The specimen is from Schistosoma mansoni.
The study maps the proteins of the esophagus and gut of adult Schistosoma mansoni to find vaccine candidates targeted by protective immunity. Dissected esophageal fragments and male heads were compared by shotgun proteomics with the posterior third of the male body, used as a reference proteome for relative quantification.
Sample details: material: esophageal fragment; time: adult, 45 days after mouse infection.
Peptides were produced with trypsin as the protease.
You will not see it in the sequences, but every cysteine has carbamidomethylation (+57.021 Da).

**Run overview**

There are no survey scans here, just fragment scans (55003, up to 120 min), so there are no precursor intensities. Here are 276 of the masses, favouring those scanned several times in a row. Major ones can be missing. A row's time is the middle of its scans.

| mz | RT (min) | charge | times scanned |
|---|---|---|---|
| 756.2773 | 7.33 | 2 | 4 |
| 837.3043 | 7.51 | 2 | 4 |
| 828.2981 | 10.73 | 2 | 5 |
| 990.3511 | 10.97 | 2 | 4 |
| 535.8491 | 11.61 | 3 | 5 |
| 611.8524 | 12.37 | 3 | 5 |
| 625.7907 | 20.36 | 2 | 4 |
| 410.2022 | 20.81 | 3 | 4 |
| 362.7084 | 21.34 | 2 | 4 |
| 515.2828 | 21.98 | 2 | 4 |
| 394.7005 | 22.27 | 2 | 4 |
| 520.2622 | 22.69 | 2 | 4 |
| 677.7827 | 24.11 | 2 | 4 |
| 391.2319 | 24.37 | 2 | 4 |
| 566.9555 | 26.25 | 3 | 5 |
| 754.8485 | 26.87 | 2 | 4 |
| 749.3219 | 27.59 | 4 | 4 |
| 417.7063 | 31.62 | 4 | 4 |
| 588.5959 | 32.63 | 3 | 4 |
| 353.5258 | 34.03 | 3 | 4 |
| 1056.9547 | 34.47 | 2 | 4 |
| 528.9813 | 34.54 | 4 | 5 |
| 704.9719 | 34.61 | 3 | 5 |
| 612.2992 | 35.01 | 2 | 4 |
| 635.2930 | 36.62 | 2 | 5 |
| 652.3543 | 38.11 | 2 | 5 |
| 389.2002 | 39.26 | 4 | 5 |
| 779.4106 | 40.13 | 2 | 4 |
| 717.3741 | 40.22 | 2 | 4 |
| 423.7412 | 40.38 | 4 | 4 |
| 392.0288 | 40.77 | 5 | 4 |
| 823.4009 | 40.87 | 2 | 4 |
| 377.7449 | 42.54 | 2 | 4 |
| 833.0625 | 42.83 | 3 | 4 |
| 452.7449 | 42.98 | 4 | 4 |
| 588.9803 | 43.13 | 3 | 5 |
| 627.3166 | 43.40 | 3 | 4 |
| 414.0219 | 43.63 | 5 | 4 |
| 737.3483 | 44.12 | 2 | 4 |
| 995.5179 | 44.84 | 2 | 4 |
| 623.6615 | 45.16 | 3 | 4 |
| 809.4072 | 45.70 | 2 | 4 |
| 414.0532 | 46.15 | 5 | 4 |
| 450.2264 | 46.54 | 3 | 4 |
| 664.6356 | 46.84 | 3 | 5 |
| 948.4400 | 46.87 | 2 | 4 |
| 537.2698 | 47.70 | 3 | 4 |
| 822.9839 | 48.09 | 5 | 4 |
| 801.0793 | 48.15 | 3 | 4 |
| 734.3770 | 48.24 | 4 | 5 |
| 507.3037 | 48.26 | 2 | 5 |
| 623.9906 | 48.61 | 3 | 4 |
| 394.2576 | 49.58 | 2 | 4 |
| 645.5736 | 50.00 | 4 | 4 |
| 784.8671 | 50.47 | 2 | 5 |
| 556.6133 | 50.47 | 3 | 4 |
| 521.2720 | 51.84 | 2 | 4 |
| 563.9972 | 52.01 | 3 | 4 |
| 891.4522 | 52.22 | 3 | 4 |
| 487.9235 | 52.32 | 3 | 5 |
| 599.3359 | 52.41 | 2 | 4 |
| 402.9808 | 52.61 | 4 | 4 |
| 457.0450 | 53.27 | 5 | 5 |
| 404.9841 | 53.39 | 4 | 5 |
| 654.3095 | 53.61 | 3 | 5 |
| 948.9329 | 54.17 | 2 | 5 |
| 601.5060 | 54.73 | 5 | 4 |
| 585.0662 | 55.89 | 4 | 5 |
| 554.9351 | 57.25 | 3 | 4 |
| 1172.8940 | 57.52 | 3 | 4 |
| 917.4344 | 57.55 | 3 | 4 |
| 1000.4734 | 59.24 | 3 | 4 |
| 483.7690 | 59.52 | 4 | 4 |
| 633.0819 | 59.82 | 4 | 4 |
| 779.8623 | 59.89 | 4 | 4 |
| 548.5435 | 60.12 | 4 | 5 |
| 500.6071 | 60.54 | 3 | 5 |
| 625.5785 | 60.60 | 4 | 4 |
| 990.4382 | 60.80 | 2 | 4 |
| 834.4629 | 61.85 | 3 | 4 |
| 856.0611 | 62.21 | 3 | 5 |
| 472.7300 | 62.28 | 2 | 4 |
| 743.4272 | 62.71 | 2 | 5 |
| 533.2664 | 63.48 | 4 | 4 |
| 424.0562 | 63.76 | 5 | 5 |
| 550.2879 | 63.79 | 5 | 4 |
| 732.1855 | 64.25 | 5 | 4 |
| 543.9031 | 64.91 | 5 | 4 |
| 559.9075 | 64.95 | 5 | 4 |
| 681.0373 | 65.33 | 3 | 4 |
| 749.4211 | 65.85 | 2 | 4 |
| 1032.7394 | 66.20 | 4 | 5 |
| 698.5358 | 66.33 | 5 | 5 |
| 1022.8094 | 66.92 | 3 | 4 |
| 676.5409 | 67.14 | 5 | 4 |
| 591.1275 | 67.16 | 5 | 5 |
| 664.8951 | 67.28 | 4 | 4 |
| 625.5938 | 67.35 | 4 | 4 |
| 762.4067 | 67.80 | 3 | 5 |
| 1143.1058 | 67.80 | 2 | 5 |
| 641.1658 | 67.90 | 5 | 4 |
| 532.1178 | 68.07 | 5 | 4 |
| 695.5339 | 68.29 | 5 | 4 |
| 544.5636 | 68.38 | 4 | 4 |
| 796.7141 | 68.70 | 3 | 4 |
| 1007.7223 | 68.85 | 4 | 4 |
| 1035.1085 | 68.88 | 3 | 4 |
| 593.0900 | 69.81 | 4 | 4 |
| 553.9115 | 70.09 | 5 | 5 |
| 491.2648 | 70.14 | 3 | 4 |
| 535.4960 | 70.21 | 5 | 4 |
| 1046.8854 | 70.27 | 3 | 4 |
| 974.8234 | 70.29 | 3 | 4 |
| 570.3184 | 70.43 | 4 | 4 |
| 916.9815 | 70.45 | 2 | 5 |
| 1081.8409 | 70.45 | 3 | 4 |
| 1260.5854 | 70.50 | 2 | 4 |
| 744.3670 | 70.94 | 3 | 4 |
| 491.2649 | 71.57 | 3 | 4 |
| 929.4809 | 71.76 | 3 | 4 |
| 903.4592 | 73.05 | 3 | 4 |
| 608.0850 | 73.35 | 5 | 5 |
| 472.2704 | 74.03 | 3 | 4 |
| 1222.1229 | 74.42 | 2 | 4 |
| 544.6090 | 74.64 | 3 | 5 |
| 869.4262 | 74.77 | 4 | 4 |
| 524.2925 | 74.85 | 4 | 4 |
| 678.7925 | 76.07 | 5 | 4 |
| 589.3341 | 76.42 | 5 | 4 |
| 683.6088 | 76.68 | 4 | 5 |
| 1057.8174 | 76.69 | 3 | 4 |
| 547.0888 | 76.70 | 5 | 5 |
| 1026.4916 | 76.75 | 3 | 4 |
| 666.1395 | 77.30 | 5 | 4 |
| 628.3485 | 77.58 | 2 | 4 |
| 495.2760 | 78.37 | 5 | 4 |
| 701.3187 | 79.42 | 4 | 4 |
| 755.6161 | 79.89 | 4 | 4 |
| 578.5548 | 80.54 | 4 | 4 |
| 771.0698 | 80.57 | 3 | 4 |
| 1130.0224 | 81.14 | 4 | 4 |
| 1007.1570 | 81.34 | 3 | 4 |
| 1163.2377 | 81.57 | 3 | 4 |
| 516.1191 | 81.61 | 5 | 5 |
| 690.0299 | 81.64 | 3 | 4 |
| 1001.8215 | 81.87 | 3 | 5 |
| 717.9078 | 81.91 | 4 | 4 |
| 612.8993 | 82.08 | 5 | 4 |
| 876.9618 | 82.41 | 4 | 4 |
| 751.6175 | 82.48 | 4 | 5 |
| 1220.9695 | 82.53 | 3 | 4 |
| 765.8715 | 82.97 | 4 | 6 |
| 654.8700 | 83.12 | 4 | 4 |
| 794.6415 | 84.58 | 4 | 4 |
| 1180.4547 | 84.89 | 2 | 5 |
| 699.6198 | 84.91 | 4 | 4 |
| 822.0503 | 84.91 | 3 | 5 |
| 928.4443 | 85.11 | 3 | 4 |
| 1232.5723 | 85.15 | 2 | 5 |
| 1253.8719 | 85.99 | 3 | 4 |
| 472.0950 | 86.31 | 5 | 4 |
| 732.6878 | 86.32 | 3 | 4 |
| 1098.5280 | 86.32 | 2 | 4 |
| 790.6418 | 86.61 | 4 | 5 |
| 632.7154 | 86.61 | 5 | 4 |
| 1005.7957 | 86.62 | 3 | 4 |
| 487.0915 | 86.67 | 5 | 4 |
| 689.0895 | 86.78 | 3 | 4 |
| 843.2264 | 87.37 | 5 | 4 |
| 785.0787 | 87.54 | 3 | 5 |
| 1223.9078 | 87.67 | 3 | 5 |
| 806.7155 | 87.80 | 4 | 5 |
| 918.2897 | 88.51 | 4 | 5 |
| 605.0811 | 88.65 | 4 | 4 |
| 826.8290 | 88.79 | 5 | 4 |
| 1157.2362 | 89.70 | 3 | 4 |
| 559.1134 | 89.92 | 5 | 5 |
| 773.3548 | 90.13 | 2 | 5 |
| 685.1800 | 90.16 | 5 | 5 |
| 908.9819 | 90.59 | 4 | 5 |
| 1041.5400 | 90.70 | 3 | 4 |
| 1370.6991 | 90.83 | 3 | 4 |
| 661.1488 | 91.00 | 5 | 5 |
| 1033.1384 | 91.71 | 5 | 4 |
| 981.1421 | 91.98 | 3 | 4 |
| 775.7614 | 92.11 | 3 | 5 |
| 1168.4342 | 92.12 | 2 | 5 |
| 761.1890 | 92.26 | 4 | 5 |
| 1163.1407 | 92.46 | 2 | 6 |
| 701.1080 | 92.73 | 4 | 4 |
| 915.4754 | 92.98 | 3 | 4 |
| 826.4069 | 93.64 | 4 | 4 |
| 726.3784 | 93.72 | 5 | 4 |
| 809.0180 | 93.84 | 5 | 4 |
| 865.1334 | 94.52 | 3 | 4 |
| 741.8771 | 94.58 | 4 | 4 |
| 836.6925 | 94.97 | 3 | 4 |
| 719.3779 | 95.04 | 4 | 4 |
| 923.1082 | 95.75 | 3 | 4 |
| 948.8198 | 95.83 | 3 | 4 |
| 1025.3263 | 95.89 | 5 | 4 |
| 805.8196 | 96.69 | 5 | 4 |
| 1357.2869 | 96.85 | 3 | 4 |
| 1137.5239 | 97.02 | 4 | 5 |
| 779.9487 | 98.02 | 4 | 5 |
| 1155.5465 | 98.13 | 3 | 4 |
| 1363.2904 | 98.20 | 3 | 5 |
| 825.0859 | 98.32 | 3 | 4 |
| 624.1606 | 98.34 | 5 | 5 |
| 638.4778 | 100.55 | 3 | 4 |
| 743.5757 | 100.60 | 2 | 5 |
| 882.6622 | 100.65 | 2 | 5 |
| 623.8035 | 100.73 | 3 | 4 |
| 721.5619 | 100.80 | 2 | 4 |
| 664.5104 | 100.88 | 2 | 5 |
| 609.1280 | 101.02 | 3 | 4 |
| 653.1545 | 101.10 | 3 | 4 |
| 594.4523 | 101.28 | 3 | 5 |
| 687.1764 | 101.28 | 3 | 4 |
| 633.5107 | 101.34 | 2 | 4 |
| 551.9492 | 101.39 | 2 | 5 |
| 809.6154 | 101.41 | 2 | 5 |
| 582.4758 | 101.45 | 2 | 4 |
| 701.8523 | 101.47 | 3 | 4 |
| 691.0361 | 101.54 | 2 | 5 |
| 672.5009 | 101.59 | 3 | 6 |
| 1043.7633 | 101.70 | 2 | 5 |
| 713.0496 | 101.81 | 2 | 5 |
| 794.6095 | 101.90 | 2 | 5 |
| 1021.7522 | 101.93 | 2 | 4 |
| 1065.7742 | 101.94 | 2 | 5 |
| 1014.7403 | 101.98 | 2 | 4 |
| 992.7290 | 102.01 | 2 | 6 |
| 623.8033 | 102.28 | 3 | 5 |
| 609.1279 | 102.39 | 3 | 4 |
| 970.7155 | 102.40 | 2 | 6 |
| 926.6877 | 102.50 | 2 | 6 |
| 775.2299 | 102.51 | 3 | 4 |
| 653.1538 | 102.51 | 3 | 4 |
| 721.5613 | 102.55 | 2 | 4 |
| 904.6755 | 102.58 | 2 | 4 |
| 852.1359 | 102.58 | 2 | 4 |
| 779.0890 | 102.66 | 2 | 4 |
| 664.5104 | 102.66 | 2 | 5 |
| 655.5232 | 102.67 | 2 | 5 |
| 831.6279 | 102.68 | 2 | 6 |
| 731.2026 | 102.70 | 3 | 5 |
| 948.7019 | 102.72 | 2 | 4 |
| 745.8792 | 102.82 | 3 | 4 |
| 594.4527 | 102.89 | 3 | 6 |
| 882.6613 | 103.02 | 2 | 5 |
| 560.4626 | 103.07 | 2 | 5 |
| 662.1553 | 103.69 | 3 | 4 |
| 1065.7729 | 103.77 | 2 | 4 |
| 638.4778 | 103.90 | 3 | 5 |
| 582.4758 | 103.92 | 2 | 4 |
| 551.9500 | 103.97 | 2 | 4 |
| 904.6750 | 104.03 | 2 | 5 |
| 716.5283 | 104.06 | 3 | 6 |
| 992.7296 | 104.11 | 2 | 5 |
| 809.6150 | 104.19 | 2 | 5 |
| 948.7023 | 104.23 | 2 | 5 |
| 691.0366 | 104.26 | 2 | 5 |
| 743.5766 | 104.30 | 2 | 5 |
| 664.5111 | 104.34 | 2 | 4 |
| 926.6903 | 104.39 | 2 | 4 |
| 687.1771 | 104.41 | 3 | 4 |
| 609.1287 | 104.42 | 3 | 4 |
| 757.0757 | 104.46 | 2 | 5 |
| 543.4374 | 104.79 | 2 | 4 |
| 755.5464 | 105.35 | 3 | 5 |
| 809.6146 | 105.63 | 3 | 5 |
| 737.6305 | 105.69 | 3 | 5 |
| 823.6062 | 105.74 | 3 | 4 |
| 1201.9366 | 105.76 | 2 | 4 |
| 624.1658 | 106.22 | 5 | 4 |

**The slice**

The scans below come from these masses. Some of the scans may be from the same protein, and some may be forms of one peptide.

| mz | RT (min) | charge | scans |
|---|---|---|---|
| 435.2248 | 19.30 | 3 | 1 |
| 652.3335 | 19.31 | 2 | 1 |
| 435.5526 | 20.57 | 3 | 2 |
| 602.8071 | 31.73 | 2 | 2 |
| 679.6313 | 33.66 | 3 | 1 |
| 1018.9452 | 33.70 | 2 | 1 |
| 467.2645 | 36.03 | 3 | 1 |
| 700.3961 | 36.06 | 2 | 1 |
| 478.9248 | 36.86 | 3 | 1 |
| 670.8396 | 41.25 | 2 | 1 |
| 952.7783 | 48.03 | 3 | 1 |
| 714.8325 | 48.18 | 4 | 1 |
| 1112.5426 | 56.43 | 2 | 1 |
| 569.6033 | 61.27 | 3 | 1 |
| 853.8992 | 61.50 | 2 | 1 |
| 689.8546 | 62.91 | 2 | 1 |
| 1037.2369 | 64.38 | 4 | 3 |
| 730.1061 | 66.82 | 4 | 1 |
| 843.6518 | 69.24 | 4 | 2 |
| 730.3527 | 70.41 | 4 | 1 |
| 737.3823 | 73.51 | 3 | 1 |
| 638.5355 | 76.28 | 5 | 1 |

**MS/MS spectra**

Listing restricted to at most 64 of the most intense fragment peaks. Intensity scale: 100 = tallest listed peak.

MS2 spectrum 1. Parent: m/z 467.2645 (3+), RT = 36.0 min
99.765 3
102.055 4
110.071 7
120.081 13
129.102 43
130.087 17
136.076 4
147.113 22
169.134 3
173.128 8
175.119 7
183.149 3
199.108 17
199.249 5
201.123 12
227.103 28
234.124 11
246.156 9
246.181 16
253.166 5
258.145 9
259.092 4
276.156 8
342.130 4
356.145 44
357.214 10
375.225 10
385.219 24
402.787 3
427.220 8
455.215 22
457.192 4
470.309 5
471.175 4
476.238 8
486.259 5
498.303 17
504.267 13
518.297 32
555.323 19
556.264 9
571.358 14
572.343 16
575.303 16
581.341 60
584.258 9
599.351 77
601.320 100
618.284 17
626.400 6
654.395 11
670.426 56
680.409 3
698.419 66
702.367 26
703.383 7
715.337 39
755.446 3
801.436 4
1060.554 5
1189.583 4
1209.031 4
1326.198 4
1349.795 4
Candidate: IRDLTVTPEEVK
Probability: 99%
From: Basement membrane-specific heparan sulfate proteoglycan core protein (A0A5K4F322)
Ions assigned: immonium E 102.055, y1-H2O 129.102, y1-NH3 130.087, y1 147.113, internal-TV-CO 173.128, internal-TP 199.108, internal-TV 201.123, internal-PE 227.103, y2 246.181, b2-NH3 253.166, internal-EE 259.092, internal-PEE 356.145, y3-H2O 357.214, y3 375.225, b3 385.219, internal-VTPE 427.220, internal-PEEV 455.215, internal-TPEE 457.192, a4 470.309, y4-H2O 486.259, b4 498.303, y4 504.267, a5 571.358, b5-H2O 581.341, b5 599.351, y5 601.320, a6 670.426, b6-H2O 680.409, b6 698.419, y6 702.367, y7 801.436

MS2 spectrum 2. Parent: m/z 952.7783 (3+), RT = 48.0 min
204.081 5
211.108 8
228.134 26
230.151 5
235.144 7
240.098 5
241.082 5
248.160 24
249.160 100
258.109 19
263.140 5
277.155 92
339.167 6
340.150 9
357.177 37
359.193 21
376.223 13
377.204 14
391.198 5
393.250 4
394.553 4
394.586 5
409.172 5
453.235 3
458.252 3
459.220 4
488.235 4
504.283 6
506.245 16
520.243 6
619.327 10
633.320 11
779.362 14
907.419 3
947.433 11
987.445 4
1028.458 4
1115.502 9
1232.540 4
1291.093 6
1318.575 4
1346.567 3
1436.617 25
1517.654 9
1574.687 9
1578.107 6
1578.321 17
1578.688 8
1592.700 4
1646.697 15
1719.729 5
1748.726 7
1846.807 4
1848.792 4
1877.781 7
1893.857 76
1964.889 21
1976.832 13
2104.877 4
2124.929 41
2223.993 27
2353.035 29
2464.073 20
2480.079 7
Candidate: LYVQEVCAPGFRPCGSQQCLEETK
Probability: 99%
From: Basement membrane-specific heparan sulfate proteoglycan core protein (A0A5K4F322)
Ions assigned: internal-VQ 228.134, y2-H2O 230.151, internal-YV-CO 235.144, internal-QE-H2O 240.098, y2 248.160, a2 249.160, internal-QE 258.109, internal-YV 263.140, b2 277.155, internal-VQE-H2O 339.167, internal-VQE 357.177, y3-H2O 359.193, b3 376.223, y3 377.204, internal-YVQ 391.198, internal-PGFR 458.252, y4-H2O 488.235, b4 504.283, y4 506.245, internal-YVQE 520.243, y5 619.327, b5 633.320, y6 779.362, y7 907.419, y16 2+ 947.433, y21-NH3 2+ 1232.540, y12 1436.617, y13 1592.700, y16 1893.857, y17 1964.889, y18 2124.929, y19 2223.993, y20 2353.035, y21-NH3 2464.073

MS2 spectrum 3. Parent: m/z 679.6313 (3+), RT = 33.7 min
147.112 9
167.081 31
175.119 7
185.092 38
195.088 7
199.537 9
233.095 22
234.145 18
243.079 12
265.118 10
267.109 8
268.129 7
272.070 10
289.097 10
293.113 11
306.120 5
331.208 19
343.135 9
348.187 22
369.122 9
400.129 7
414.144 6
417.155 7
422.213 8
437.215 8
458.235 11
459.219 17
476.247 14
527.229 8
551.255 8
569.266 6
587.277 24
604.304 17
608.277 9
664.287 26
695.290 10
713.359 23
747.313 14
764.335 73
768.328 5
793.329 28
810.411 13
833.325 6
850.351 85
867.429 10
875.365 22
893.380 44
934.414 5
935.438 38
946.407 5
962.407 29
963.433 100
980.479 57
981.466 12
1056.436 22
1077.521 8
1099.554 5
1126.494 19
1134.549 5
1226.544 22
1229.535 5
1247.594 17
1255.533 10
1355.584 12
Candidate: EMGNIHEGLYECQQNSK
Probability: 99%
From: Basement membrane-specific heparan sulfate proteoglycan core protein (A0A5K4F322)
Ions assigned: y1 147.112, a2 233.095, y2 234.145, b2-H2O 243.079, internal-YE-CO 265.118, internal-HE 267.109, internal-CQ 289.097, internal-YE 293.113, y3 348.187, b4-H2O 414.144, internal-CQQ 417.155, internal-GNIH 422.213, internal-IHEG 437.215, y4-H2O 458.235, y4-NH3 459.219, y4 476.247, b5-H2O 527.229, y5-NH3 587.277, y5 604.304, b6-H2O 664.287, y6-NH3 747.313, y6 764.335, b7-H2O 793.329, b8-H2O 850.351, y7-H2O 875.365, y7 893.380, b9-H2O 963.433, y8 1056.436, b10-H2O 1126.494, y10 1226.544, b11-H2O 1255.533, y11 1355.584

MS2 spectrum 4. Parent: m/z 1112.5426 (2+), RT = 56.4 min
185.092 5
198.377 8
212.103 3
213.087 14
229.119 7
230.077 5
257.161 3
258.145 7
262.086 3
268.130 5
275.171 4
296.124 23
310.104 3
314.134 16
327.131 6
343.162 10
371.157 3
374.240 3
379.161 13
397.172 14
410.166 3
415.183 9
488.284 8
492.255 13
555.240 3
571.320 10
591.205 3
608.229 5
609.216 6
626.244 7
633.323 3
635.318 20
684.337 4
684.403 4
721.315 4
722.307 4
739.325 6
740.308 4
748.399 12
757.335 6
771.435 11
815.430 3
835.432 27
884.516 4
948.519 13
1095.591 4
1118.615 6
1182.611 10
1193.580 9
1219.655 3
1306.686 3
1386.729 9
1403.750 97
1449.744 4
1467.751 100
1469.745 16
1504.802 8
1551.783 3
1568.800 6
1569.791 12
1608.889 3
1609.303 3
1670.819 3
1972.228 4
Candidate: IDNPDTTPSTSFLSIM[+15.9949]NVQK
Probability: 99%
From: Basement membrane-specific heparan sulfate proteoglycan core protein (A0A5K4F322)
Ions assigned: internal-PS 185.092, internal-NP 212.103, internal-PD 213.087, b2 229.119, internal-DN 230.077, y2-H2O 257.161, y2-NH3 258.145, internal-M[+15.9949]N 262.086, y2 275.171, internal-PDT-H2O 296.124, internal-PDT 314.134, internal-DNP 327.131, b3 343.162, y3 374.240, internal-PDTT 415.183, y4 488.284, b5 555.240, y5-CH4SO 571.320, internal-PSTSFL 633.323, y5 635.318, y6-CH4SO 684.403, b7-H2O 739.325, b7-NH3 740.308, y6 748.399, b7 757.335, y7-CH4SO 771.435, y7 835.432, y8-CH4SO 884.516, y8 948.519, y9 1095.591, y10-CH4SO 1118.615, y10 1182.611, y13-CH4SO 1403.750, y13-H2O 1449.744, y13 1467.751, y14-CH4SO 1504.802, y14-NH3 1551.783, y14 1568.800

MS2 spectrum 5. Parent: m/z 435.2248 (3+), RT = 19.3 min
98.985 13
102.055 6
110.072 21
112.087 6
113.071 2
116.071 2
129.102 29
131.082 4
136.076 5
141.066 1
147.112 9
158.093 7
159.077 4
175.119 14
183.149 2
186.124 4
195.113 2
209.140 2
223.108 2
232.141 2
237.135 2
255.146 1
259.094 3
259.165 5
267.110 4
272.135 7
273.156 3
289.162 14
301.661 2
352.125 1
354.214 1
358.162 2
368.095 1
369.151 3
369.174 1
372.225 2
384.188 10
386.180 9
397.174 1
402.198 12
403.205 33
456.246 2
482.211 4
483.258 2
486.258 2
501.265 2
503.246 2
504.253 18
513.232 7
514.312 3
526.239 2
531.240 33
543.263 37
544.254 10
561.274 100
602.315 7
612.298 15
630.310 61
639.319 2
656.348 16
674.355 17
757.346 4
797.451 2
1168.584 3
Candidate: SGKEEVIGTNGGR
Probability: 99%
From: Basement membrane-specific heparan sulfate proteoglycan core protein (A0A5K4F322)
Ions assigned: immonium E 102.055, immonium R-NH3 112.087, internal-GT-CO 131.082, internal-GT-H2O 141.066, y1-NH3 158.093, internal-GT 159.077, y1 175.119, internal-GK 186.124, y2 232.141, b3-H2O 255.146, internal-EE 259.094, y3-NH3 272.135, b3 273.156, y3 289.162, internal-EEV 358.162, b4-H2O 384.188, y4-NH3 386.180, b4 402.198, y4 403.205, internal-KEEV 486.258, a5 503.246, y5 504.253, b5-H2O 513.232, b5 531.240, y6-H2O 543.263, y6 561.274, a6 602.315, b6-H2O 612.298, b6 630.310, y7-H2O 656.348, y7 674.355

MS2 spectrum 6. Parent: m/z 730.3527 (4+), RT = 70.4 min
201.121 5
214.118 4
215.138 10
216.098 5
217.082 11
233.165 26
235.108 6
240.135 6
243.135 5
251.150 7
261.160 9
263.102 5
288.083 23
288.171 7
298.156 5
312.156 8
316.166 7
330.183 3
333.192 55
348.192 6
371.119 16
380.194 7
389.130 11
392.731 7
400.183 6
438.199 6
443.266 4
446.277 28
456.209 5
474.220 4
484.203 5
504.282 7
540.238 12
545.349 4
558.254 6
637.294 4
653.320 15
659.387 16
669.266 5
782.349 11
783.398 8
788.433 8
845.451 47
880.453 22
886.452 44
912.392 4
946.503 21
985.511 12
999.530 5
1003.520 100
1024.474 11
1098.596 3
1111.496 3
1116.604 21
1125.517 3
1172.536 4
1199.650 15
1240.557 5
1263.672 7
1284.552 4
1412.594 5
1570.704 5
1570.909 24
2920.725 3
Candidate: N[+0.9840]GDTLELHCELEKDFIGTGENVIWK
Probability: 98%
From: Basement membrane-specific heparan sulfate proteoglycan core protein (A0A5K4F322)
Ions assigned: internal-NV 214.118, internal-TL 215.138, internal-GTG 216.098, internal-DT 217.082, internal-FI-CO 233.165, internal-DF-CO 235.108, internal-LE 243.135, internal-LH 251.150, internal-FI 261.160, internal-DF 263.102, b3 288.083, y2-NH3 316.166, y2 333.192, b4-H2O 371.119, internal-ELH 380.194, b4 389.130, internal-GENV 400.183, y3 446.277, b5-H2O 484.203, internal-KDFI 504.282, y4 545.349, y5 659.387, y6 788.433, y7 845.451, y8 946.503, y9-H2O 985.511, y9 1003.520, y10-H2O 1098.596, y10 1116.604, y11 1263.672, b12 1412.594

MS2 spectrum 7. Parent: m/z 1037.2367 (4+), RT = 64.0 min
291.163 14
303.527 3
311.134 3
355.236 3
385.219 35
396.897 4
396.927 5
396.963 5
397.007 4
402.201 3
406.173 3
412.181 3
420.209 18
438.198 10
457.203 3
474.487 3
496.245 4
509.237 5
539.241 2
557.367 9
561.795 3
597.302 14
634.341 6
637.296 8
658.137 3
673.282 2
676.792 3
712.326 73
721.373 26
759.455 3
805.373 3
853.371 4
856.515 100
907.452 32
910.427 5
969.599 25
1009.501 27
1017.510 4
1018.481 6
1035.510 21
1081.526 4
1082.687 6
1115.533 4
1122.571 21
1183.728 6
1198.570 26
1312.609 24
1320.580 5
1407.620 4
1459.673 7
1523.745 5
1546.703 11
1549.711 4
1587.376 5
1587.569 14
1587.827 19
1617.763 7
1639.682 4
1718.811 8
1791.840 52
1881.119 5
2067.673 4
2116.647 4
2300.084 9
Candidate: RIDPDDPTVILQCHMPPNEAQTASFNYQWSTIESGK
Probability: 99%
From: Basement membrane-specific heparan sulfate proteoglycan core protein (A0A5K4F322)
Ions assigned: y3 291.163, internal-ILQ 355.236, b3 385.219, y4-H2O 402.201, internal-NYQ 406.173, internal-PNEA 412.181, y4 420.209, internal-PPNE 438.198, b9-H2O 2+ 496.245, internal-PPNEA 509.237, internal-LQCH 539.241, b10 2+ 561.795, b5 597.302, y6 634.341, internal-PPNEAQ 637.296, b6 712.326, y7 721.373, y8 907.452, b8 910.427, b9 1009.501, y9-H2O 1017.510, y9-NH3 1018.481, y9 1035.510, b10 1122.571, y10 1198.570, y11 1312.609, y12 1459.673, b13 1523.745, y13 1546.703, y14 1617.763, y15 1718.811, b15 1791.840, b20 2300.084

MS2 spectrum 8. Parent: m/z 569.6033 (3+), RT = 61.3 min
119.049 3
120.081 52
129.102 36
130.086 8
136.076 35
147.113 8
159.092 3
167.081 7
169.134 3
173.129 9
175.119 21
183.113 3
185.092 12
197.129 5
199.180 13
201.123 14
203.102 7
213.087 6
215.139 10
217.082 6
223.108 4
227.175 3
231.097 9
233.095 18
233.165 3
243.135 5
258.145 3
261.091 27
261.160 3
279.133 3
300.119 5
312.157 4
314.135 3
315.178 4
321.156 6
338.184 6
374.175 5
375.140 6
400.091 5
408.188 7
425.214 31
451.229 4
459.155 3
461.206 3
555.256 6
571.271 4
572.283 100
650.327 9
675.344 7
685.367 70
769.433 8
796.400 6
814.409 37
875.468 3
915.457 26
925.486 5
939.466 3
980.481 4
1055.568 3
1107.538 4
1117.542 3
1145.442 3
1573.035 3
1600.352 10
Candidate: MELSETTTEIFSYR
Probability: 99%
From: Basement membrane-specific heparan sulfate proteoglycan core protein (A0A5K4F322)
Ions assigned: immonium F 120.081, immonium Y 136.076, internal-LS-CO 173.129, y1 175.119, internal-LS-H2O 183.113, internal-TT-H2O 185.092, internal-LS 201.123, internal-TT 203.102, internal-ET-H2O 213.087, internal-EL-CO 215.139, internal-SE 217.082, internal-ET 231.097, a2 233.095, internal-IF-CO 233.165, internal-EL 243.135, b2 261.091, internal-IF 261.160, y2-NH3 321.156, y2 338.184, b3 374.175, y3-NH3 408.188, y3 425.214, b4 461.206, y4-NH3 555.256, y4 572.283, y5 685.367, y6-H2O 796.400, y6 814.409, y7 915.457, y9 1117.542

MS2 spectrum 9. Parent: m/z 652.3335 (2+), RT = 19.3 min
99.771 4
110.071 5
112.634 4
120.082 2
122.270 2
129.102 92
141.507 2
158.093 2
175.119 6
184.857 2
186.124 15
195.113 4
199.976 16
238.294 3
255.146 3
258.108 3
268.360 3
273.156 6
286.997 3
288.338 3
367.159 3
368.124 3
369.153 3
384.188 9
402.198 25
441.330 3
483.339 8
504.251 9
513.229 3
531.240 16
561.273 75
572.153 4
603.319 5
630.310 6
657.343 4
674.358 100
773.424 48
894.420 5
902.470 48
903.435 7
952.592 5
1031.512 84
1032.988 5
The same neutral mass as scan 5, in a different charge state and at about the same time. Shared peaks include that scan's b3, b4, b5, b6, y1, y5, y6 and y7.
Candidate: SGKEEVIGTNGGR
Probability: 99%
From: Basement membrane-specific heparan sulfate proteoglycan core protein (A0A5K4F322)
Ions assigned: y1-NH3 158.093, y1 175.119, internal-GK 186.124, b3-H2O 255.146, b3 273.156, b4-H2O 384.188, b4 402.198, y5 504.251, b5-H2O 513.229, b5 531.240, y6 561.273, b6 630.310, y7 674.358, y8 773.424, y9 902.470, y10 1031.512

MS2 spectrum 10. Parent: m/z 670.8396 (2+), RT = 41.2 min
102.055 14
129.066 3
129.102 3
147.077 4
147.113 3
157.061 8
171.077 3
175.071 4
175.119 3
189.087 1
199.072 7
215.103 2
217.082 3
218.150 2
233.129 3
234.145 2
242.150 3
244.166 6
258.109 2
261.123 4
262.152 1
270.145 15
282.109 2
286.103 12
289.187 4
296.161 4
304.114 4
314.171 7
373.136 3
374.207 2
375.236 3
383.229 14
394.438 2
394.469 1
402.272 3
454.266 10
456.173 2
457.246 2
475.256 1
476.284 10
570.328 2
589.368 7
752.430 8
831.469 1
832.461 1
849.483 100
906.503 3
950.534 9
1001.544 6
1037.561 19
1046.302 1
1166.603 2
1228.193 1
Candidate: SSESTPYITISR
Probability: 99%
From: Basement membrane-specific heparan sulfate proteoglycan core protein (A0A5K4F322)
Ions assigned: immonium E 102.055, a2 147.077, b2-H2O 157.061, internal-ST-H2O 171.077, b2 175.071, y1 175.119, internal-ST 189.087, internal-SE-H2O 199.072, internal-SE 217.082, internal-PY-CO 233.129, internal-PY 261.123, y2 262.152, b3-H2O 286.103, b3 304.114, b4-H2O 373.136, internal-PYI 374.207, y3 375.236, internal-TPYI 475.256, y4 476.284, y5 589.368, y6 752.430, y7-H2O 831.469, y7-NH3 832.461, y7 849.483, y8 950.534, y9 1037.561, y10 1166.603

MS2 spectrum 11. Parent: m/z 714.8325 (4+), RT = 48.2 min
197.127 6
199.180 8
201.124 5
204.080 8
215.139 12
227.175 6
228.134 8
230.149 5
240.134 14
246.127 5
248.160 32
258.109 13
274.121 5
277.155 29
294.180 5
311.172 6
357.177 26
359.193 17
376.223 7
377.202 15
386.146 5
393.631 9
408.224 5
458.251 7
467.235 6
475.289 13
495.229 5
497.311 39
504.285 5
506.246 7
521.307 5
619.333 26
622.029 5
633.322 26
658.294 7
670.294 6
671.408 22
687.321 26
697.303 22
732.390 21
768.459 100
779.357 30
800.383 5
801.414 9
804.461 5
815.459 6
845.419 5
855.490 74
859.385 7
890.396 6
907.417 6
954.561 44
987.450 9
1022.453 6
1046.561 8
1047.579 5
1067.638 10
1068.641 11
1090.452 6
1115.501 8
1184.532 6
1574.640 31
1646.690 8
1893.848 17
The same neutral mass as scan 2, at another charge and at about the same time. Recurring here: that scan's b5, y2, y3, y4, y5, y6, y7 and y16.
Candidate: LYVQEVCAPGFRPCGSQQCLEETK
Probability: 99%
From: Basement membrane-specific heparan sulfate proteoglycan core protein (A0A5K4F322)
Ions assigned: y2-H2O 230.149, y2 248.160, b2 277.155, internal-VQE 357.177, y3-H2O 359.193, b3 376.223, y3 377.202, internal-PGFR 458.251, b4 504.285, y4 506.246, y5 619.333, b5 633.322, y11 2+ 670.294, b6 732.390, y6 779.357, b15-NH3 2+ 859.385, y7-NH3 890.396, y7 907.417, y16 1893.848
Probably co-isolated: LEKPVESQDKFSGQNVLVSPPVNITK, charge 4, m/z 714.14; its peaks: y4 475.289, y6 671.408, y7 768.459, y8 855.490, y9 954.561

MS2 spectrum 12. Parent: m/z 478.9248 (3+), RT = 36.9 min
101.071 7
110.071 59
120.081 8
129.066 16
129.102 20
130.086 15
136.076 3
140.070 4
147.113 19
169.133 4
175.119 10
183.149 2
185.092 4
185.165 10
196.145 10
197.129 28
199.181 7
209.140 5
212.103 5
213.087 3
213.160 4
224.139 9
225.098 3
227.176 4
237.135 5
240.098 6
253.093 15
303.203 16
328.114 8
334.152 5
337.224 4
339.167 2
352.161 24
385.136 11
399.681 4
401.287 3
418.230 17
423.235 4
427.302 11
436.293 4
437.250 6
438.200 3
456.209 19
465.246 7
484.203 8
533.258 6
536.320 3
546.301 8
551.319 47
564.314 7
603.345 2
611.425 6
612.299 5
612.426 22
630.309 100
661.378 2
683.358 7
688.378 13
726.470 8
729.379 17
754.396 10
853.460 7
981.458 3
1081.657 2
Candidate: QIIVDHVPDDGVK
Probability: 99%
From: Basement membrane-specific heparan sulfate proteoglycan core protein (A0A5K4F322)
Ions assigned: a1 101.071, immonium H 110.071, y1-H2O 129.102, y1-NH3 130.086, y1 147.113, internal-VP-CO 169.133, internal-PD-CO 185.092, internal-IV-CO 185.165, internal-VP 197.129, internal-II-CO 199.181, internal-HV-CO 209.140, internal-PD 213.087, internal-IV 213.160, b2-H2O 224.139, internal-DH-CO 225.098, internal-II 227.176, internal-HV 237.135, internal-DH 253.093, y3 303.203, internal-PDD 328.114, b3-H2O 337.224, internal-VDH 352.161, internal-PDDG 385.136, y4 418.230, b4-H2O 436.293, internal-IVDH 465.246, internal-PDDGV 484.203, y5 533.258, b5-H2O 551.319, y6-H2O 612.299, y6 630.309, b6-H2O 688.378, y7 729.379, y9 981.458
Probably co-isolated: EQVLIVAHGNSLR, charge 3, m/z 479.27; its peaks: y1 175.119, y5 546.301, y6 683.358, y7 754.396, y8 853.460

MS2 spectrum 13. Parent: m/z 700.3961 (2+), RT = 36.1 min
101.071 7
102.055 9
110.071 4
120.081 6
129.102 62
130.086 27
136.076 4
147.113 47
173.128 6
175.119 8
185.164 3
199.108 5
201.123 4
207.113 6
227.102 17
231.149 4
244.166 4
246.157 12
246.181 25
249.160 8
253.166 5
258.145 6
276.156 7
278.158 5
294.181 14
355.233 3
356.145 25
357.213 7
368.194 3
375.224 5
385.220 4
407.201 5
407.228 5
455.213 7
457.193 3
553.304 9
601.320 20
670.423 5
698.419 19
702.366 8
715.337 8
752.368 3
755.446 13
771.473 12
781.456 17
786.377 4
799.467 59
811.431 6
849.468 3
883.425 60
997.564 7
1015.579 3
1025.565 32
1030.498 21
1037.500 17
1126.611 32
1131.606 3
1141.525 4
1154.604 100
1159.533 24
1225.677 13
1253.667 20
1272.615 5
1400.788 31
Same neutral mass as scan 1, in a different charge state and at about the same time. Recurring here: scan 1's b3, b6, y1, y2, y3, y5 and y6.
Candidate: IRDLTVTPEEVK
Probability: 99%
From: Basement membrane-specific heparan sulfate proteoglycan core protein (A0A5K4F322)
Ions assigned: immonium E 102.055, y1-H2O 129.102, y1-NH3 130.086, y1 147.113, internal-TV-CO 173.128, internal-TP 199.108, internal-TV 201.123, internal-PE 227.102, y2 246.181, b2-NH3 253.166, internal-PEE 356.145, y3-H2O 357.213, b3-NH3 368.194, y3 375.224, b3 385.220, internal-PEEV 455.213, internal-TPEE 457.193, y5 601.320, a6 670.423, b6 698.419, y6 702.366, a7 771.473, b7-H2O 781.456, b7 799.467, y9-H2O 997.564, b9 1025.565, a10 1126.611, b10 1154.604, a11 1225.677, b11 1253.667

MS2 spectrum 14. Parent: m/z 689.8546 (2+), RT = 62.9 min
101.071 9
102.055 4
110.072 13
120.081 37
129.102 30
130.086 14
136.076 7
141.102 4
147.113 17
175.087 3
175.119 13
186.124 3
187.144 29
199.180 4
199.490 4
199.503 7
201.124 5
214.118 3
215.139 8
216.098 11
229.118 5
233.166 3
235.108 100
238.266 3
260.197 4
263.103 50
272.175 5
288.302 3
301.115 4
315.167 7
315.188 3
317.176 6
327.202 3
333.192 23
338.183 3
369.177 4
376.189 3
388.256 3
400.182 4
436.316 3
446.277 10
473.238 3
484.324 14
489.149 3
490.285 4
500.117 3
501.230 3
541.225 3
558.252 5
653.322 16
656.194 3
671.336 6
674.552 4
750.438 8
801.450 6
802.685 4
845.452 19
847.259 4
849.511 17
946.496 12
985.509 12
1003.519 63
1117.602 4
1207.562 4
Relative to scan 6, this peptide measures about 1539.69 Da lighter. The peaks in common include scan 6's y2, y3, y7, y8 and y9.
Candidate: DFIGTGENVIWK
Probability: 99%
From: Basement membrane-specific heparan sulfate proteoglycan core protein (A0A5K4F322)
Ions assigned: immonium E 102.055, immonium F 120.081, y1-H2O 129.102, y1-NH3 130.086, y1 147.113, internal-NV-CO 186.124, internal-NV 214.118, internal-GTG 216.098, a2 235.108, b2 263.103, internal-GEN 301.115, internal-NVI 327.202, y2 333.192, b3 376.189, internal-GENV 400.182, y3 446.277, y7 845.452, y8 946.496, y9-H2O 985.509, y9 1003.519

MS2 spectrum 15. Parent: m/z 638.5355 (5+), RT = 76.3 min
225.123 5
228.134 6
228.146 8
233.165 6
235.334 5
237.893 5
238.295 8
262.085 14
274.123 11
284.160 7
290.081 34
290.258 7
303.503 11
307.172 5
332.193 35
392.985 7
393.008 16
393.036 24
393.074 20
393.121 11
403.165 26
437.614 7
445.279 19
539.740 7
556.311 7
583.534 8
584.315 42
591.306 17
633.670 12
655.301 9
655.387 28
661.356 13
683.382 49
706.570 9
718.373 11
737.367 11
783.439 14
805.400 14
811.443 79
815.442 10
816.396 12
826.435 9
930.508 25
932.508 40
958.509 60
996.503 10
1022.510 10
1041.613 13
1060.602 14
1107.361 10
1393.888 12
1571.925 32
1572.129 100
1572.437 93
Candidate: ARPGTTVQFLCELSTITGMKGGKVFWM[+15.9949]R via the M+1 peak
Probability: 85%
Lower-ranked matches: ARPGTTVQFLCELSTITGMKGGKVFW[+15.9949]MR via the M+1 peak - 5%
The peaks do not settle the modification site.
From: Basement membrane-specific heparan sulfate proteoglycan core protein (A0A5K4F322)
Ions assigned for the first candidate: b2 228.146, internal-LCE 403.165, b6 584.315, y4-CH4SO 591.306, y4 655.301, a7 655.387, b7 683.382, b8 811.443, a9 930.508, y8-CH4SO 932.508, b9 958.509, y8 996.503, y9-CH4SO 1060.602

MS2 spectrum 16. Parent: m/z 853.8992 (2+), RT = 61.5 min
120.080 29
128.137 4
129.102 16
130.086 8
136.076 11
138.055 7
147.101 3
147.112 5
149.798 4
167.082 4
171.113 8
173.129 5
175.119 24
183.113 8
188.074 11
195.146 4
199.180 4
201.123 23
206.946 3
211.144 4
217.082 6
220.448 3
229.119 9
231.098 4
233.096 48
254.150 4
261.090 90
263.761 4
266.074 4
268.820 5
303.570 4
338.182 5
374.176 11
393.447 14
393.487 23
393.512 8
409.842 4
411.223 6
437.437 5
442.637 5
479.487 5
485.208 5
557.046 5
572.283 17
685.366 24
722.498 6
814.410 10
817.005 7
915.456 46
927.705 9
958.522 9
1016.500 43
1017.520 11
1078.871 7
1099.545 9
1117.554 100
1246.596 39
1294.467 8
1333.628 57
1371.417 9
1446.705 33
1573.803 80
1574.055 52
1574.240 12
The same neutral mass as scan 8, in a different charge state and at about the same time. The peaks in common include that scan's b3, y1, y2, y4, y5, y6, y7 and y9.
Candidate: MELSETTTEIFSYR
Probability: 99%
From: Basement membrane-specific heparan sulfate proteoglycan core protein (A0A5K4F322)
Ions assigned: immonium F 120.080, immonium Y 136.076, internal-LS-CO 173.129, y1 175.119, internal-LS-H2O 183.113, internal-LS 201.123, internal-SE 217.082, internal-ET 231.098, a2 233.096, b2 261.090, y2 338.182, b3 374.176, y4 572.283, y5 685.366, y6 814.410, y7 915.456, y8 1016.500, y9-H2O 1099.545, y9 1117.554, y10 1246.596, y11 1333.628, y12 1446.705

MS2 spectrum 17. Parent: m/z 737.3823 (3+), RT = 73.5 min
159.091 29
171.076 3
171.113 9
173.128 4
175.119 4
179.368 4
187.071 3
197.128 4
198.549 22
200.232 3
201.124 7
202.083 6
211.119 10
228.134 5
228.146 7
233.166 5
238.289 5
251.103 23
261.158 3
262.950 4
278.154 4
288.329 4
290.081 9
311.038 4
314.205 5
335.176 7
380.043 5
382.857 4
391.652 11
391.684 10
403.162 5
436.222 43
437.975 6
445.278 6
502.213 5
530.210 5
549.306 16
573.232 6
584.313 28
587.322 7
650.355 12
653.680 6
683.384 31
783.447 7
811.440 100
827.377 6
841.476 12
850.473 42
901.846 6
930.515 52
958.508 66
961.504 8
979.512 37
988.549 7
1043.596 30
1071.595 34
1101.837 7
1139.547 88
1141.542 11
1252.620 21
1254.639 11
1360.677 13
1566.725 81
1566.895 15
Candidate: ARPGTTVQFLCELSTITGMK
Probability: 99%
From: Basement membrane-specific heparan sulfate proteoglycan core protein (A0A5K4F322)
Ions assigned: internal-TV-CO 173.128, internal-TV 201.124, b2-NH3 211.119, internal-VQ 228.134, b2 228.146, internal-FL-CO 233.166, internal-FL 261.158, y2 278.154, internal-CE 290.081, y3 335.176, internal-LCE 403.162, y4 436.222, y5 549.306, b6 584.313, y6 650.355, b7 683.384, a8 783.447, b8 811.440, y8 850.473, a9 930.515, b9 958.508, y9-H2O 961.504, y9 979.512, a10 1043.596, b10 1071.595, y10 1139.547, y11 1252.620, b12 1360.677

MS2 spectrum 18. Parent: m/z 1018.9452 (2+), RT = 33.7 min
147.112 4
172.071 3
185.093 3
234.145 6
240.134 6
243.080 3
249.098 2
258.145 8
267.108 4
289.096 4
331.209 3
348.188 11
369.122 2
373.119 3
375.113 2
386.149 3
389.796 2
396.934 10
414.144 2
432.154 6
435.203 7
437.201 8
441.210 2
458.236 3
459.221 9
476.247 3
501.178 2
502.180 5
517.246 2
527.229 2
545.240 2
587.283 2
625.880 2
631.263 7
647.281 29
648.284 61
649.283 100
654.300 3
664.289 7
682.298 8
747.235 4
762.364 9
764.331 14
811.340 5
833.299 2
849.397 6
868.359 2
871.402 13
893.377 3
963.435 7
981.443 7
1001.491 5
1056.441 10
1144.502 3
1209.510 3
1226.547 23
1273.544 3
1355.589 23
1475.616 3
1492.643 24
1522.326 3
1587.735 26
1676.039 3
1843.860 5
Same neutral mass as scan 3, in a different charge state and at about the same time. The peaks in common include that scan's y2, y3, y4, y6, y7, y8, y10 and y11.
Candidate: EMGNIHEGLYECQQNSK
Probability: 99%
From: Basement membrane-specific heparan sulfate proteoglycan core protein (A0A5K4F322)
Ions assigned: y1 147.112, internal-GN 172.071, y2 234.145, b2-H2O 243.080, internal-HE-H2O 249.098, internal-HE 267.108, internal-CQ 289.096, y3 348.188, b4-H2O 414.144, b4 432.154, y4-H2O 458.236, y4-NH3 459.221, y4 476.247, a5 517.246, b5-H2O 527.229, b5 545.240, y5-NH3 587.283, a6 654.300, b6-H2O 664.289, b6 682.298, y6 764.331, b7 811.340, b8 868.359, y7 893.377, b9-H2O 963.435, b9 981.443, y8 1056.441, b10 1144.502, y10-NH3 1209.510, y10 1226.547, b11 1273.544, y11 1355.589, y12-NH3 1475.616, y12 1492.643

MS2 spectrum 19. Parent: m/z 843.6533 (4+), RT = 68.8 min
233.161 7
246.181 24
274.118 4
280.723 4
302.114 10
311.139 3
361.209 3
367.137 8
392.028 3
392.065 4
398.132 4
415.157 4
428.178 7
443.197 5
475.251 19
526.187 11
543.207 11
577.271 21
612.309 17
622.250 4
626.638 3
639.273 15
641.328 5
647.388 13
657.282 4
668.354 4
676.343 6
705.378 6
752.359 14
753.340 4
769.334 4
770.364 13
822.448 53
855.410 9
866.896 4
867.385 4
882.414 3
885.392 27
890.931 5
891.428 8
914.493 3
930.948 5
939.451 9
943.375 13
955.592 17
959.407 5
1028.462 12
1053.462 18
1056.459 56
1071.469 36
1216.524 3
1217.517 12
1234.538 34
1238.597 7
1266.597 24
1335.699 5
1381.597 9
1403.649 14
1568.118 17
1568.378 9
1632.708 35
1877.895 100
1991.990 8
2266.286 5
Candidate: EN[+0.9840]GNQLIDWYFIPAGSDDDREIPLHNDVK
Probability: 65%
Lower-ranked matches: ENGNQ[+0.9840]LIDWYFIPAGSDDDREIPLHNDVK - 20%; ENGN[+0.9840]QLIDWYFIPAGSDDDREIPLHNDVK - 15%
The peaks do not settle the modification site.
From: Basement membrane-specific heparan sulfate proteoglycan core protein (A0A5K4F322)
Ions assigned for the first candidate: y2 246.181, internal-DW-CO 274.118, internal-DW 302.114, internal-YF 311.139, y3 361.209, internal-HND 367.137, b4-H2O 398.132, internal-N[+0.9840]GNQ 415.157, internal-PAGSD 428.178, y4 475.251, b5-H2O 526.187, internal-PAGSDD 543.207, internal-PLHND 577.271, y5 612.309, y17 3+ 626.638, b6-H2O 639.273, b6 657.282, y11 2+ 668.354, internal-PLHNDV 676.343, b7-H2O 752.359, b7-NH3 753.340, b7 770.364, y7 822.448, y15 2+ 855.410, b8-H2O 867.385, y16-NH3 2+ 882.414, b8 885.392, y16 2+ 890.931, y16 2+ isotope 891.428, y17-NH3 2+ 930.948, y17 2+ 939.451, b9-H2O 1053.462, b9 1071.469, b10-H2O 1216.524, b10-NH3 1217.517, b10 1234.538, y11 1335.699, b11 1381.597, y17 1877.895

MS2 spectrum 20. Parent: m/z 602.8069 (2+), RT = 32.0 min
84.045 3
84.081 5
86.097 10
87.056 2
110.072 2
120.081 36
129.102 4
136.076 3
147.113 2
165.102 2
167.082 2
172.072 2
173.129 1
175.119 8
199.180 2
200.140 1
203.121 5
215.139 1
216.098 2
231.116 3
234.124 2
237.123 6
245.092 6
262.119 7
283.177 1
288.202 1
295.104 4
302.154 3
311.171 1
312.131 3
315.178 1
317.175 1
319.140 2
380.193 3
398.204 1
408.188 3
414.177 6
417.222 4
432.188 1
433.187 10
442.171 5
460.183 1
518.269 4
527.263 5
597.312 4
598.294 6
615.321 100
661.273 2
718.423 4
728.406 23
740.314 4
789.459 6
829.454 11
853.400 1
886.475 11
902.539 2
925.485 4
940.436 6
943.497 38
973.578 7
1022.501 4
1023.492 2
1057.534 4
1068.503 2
Candidate: FNGGTLPTGANR
Probability: 99%
From: Basement membrane-specific heparan sulfate proteoglycan core protein (A0A5K4F322)
Ions assigned: immonium L/I 86.097, immonium N 87.056, immonium F 120.081, internal-NG 172.072, y1 175.119, internal-TL 215.139, internal-GGT 216.098, a2 234.124, b2-NH3 245.092, b2 262.119, b3 319.140, y4 417.222, b5-NH3 460.183, y5 518.269, y6-H2O 597.312, y6-NH3 598.294, y6 615.321, y7 728.406, y8 829.454, y9 886.475, y10-H2O 925.485, y10 943.497, y11 1057.534
Probably co-isolated: MVALATSNLKR, charge 2, m/z 602.35; its peaks: b2 231.116, b3 302.154, y6 718.423, y7 789.459, y8 902.539, y9 973.578

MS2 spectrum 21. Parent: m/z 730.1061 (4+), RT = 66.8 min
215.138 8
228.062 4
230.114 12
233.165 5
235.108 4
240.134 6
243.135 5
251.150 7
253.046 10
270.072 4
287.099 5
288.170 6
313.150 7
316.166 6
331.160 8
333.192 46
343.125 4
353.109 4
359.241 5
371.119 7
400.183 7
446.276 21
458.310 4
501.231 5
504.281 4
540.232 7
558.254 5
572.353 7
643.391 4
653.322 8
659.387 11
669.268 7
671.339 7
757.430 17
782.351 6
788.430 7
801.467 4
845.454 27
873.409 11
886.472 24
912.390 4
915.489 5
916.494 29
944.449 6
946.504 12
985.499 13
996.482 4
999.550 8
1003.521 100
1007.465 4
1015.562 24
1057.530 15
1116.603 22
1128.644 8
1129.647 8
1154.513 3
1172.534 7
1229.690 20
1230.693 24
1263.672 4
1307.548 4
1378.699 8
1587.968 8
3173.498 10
Against scan 6, this peptide measures about 0.99 Da lighter. The peaks in common include that scan's y3, y5, y6, y7, y8, y9, y10 and y11. Shifted by that mass: scan 6's b3 to 287.099.
Candidate: NGDTLELHCELEKDFIGTGENVIWK
Probability: 99%
From: Basement membrane-specific heparan sulfate proteoglycan core protein (A0A5K4F322)
Ions assigned: internal-TL 215.138, internal-LE 243.135, internal-LH 251.150, b3-NH3 270.072, b3 287.099, y2-NH3 316.166, y2 333.192, b4-NH3 371.119, internal-GENV 400.183, y3 446.276, b5 501.231, internal-KDFI 504.281, y5 659.387, y6 788.430, y7 845.454, y8 946.504, y9 1003.521, y10 1116.603, y11 1263.672, y12 1378.699

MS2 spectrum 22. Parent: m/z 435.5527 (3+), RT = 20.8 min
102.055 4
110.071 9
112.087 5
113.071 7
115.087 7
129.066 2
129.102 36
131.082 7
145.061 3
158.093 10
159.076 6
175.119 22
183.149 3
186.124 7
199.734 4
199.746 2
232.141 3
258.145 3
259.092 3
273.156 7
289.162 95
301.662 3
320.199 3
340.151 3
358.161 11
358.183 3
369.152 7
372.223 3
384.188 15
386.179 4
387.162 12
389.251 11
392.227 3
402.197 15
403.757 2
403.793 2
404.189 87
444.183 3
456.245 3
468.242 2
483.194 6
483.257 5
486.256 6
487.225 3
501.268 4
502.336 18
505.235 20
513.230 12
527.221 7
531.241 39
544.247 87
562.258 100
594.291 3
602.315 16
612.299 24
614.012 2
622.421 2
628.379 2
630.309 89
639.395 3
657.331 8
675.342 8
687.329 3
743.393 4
Compared with scan 5, this peptide measures about 0.98 Da heavier. Shared peaks include scan 5's b3, b4, b5, b6, y1, y2 and y3. Moved by the same mass: scan 5's y4 to 404.189, y5 to 505.235, y6 to 562.258, y7 to 675.342.
Candidate: SGKEEVIGTN[+0.9840]GGR
Probability: 99%
From: Basement membrane-specific heparan sulfate proteoglycan core protein (A0A5K4F322)
Ions assigned: immonium E 102.055, immonium R-NH3 112.087, internal-GT-CO 131.082, b2 145.061, y1-NH3 158.093, internal-GT 159.076, y1 175.119, internal-GK 186.124, y2 232.141, internal-KE 258.145, internal-EE 259.092, b3 273.156, y3 289.162, internal-EEV-H2O 340.151, internal-EEV 358.161, b4-H2O 384.188, y4-H2O 386.179, y4-NH3 387.162, b4 402.197, y4 404.189, internal-KEEV 486.256, y5-H2O 487.225, y5 505.235, b5-H2O 513.230, b5 531.241, y6-H2O 544.247, y6 562.258, a6 602.315, b6-H2O 612.299, b6 630.309, y7-H2O 657.331, y7 675.342, b7 743.393

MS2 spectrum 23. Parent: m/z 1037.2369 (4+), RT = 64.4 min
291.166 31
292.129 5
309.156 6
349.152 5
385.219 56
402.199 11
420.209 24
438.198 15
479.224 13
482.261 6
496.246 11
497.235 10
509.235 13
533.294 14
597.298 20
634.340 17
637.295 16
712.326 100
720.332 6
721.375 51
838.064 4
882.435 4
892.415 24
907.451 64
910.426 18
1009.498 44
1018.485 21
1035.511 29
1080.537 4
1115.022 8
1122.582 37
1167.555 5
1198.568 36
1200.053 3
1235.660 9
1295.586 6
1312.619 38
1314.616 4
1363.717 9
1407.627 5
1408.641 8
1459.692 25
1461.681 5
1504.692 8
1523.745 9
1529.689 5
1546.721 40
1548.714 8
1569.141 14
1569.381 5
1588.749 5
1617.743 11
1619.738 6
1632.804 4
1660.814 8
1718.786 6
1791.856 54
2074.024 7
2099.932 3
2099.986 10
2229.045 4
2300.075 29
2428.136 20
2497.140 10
The same precursor as scan 7 and at about the same time. The peaks in common include scan 7's y8, y9, y10, y11, y12, y13, y14 and y15.
Candidate: RIDPDDPTVILQCHMPPNEAQTASFNYQWSTIESGK
Probability: 99%
From: Basement membrane-specific heparan sulfate proteoglycan core protein (A0A5K4F322)
Ions assigned: y3 291.166, internal-YQ 292.129, y6-NH3 2+ 309.156, internal-SFN 349.152, b3 385.219, y4-H2O 402.199, y4 420.209, internal-PPNE 438.198, b9-H2O 2+ 496.246, internal-PPNEA 509.235, y5 533.294, b5 597.298, y6 634.340, internal-PPNEAQ 637.295, b6 712.326, y7 721.375, a8 882.435, b8-H2O 892.415, y8 907.451, b8 910.426, b9 1009.498, y9-NH3 1018.485, y9 1035.511, b19 2+ 1115.022, b10 1122.582, y10 1198.568, b11 1235.660, y11-NH3 1295.586, y11 1312.619, b12 1363.717, b25-H2O 2+ 1408.641, y12 1459.692, b13 1523.745, y13-NH3 1529.689, y13 1546.721, y14 1617.743, b14 1660.814, y15 1718.786, b15 1791.856, b18 2099.986, b19 2229.045, b20 2300.075, b21 2428.136
Probably co-isolated: QIGNTVTPTVTFTMDGDKMTM[+15.9949]LTESTFK, charge 3, m/z 1037.49; its peaks: y4 482.261, y13 1504.692, y14 1619.738, y18 2099.932

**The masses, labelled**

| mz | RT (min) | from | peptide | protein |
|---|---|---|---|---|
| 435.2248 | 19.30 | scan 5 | SGKEEVIGTNGGR | Basement membrane-specific heparan sulfate proteoglycan core protein (A0A5K4F322) |
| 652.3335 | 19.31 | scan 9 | SGKEEVIGTNGGR | Basement membrane-specific heparan sulfate proteoglycan core protein (A0A5K4F322) |
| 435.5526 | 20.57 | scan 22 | SGKEEVIGTN[+0.9840]GGR | Basement membrane-specific heparan sulfate proteoglycan core protein (A0A5K4F322) |
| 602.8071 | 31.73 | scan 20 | FNGGTLPTGANR | Basement membrane-specific heparan sulfate proteoglycan core protein (A0A5K4F322) |
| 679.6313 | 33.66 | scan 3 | EMGNIHEGLYECQQNSK | Basement membrane-specific heparan sulfate proteoglycan core protein (A0A5K4F322) |
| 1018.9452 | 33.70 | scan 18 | EMGNIHEGLYECQQNSK | Basement membrane-specific heparan sulfate proteoglycan core protein (A0A5K4F322) |
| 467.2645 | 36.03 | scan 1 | IRDLTVTPEEVK | Basement membrane-specific heparan sulfate proteoglycan core protein (A0A5K4F322) |
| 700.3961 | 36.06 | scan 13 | IRDLTVTPEEVK | Basement membrane-specific heparan sulfate proteoglycan core protein (A0A5K4F322) |
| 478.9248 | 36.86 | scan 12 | QIIVDHVPDDGVK | Basement membrane-specific heparan sulfate proteoglycan core protein (A0A5K4F322) |
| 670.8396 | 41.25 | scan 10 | SSESTPYITISR | Basement membrane-specific heparan sulfate proteoglycan core protein (A0A5K4F322) |
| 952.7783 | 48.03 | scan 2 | LYVQEVCAPGFRPCGSQQCLEETK | Basement membrane-specific heparan sulfate proteoglycan core protein (A0A5K4F322) |
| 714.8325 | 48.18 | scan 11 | LYVQEVCAPGFRPCGSQQCLEETK | Basement membrane-specific heparan sulfate proteoglycan core protein (A0A5K4F322) |
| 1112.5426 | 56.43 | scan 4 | IDNPDTTPSTSFLSIM[+15.9949]NVQK | Basement membrane-specific heparan sulfate proteoglycan core protein (A0A5K4F322) |
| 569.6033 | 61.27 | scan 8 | MELSETTTEIFSYR | Basement membrane-specific heparan sulfate proteoglycan core protein (A0A5K4F322) |
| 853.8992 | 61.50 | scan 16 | MELSETTTEIFSYR | Basement membrane-specific heparan sulfate proteoglycan core protein (A0A5K4F322) |
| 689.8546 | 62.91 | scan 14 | DFIGTGENVIWK | Basement membrane-specific heparan sulfate proteoglycan core protein (A0A5K4F322) |
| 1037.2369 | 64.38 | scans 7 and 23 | RIDPDDPTVILQCHMPPNEAQTASFNYQWSTIESGK | Basement membrane-specific heparan sulfate proteoglycan core protein (A0A5K4F322) |
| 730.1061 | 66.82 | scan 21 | NGDTLELHCELEKDFIGTGENVIWK | Basement membrane-specific heparan sulfate proteoglycan core protein (A0A5K4F322) |
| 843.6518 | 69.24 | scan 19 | EN[+0.9840]GNQLIDWYFIPAGSDDDREIPLHNDVK (site uncertain) | Basement membrane-specific heparan sulfate proteoglycan core protein (A0A5K4F322) |
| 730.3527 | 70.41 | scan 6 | N[+0.9840]GDTLELHCELEKDFIGTGENVIWK | Basement membrane-specific heparan sulfate proteoglycan core protein (A0A5K4F322) |
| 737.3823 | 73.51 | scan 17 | ARPGTTVQFLCELSTITGMK | Basement membrane-specific heparan sulfate proteoglycan core protein (A0A5K4F322) |
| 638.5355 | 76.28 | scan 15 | ARPGTTVQFLCELSTITGMKGGKVFWM[+15.9949]R via the M+1 peak (site uncertain) | Basement membrane-specific heparan sulfate proteoglycan core protein (A0A5K4F322) |

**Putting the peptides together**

- Scans 1, 2, 3, 4, 5, 6, 7, 8, 9, 10, 11, 12, 13, 14, 15, 16, 17, 18, 19, 20, 21, 22 and 23: 15 peptides of Basement membrane-specific heparan sulfate proteoglycan core protein (A0A5K4F322). These scans cover residues 319-366, 376-388, 424-474, 487-503, 545-593, 616-655, 663-675 and 705-728 of its 6807 residues.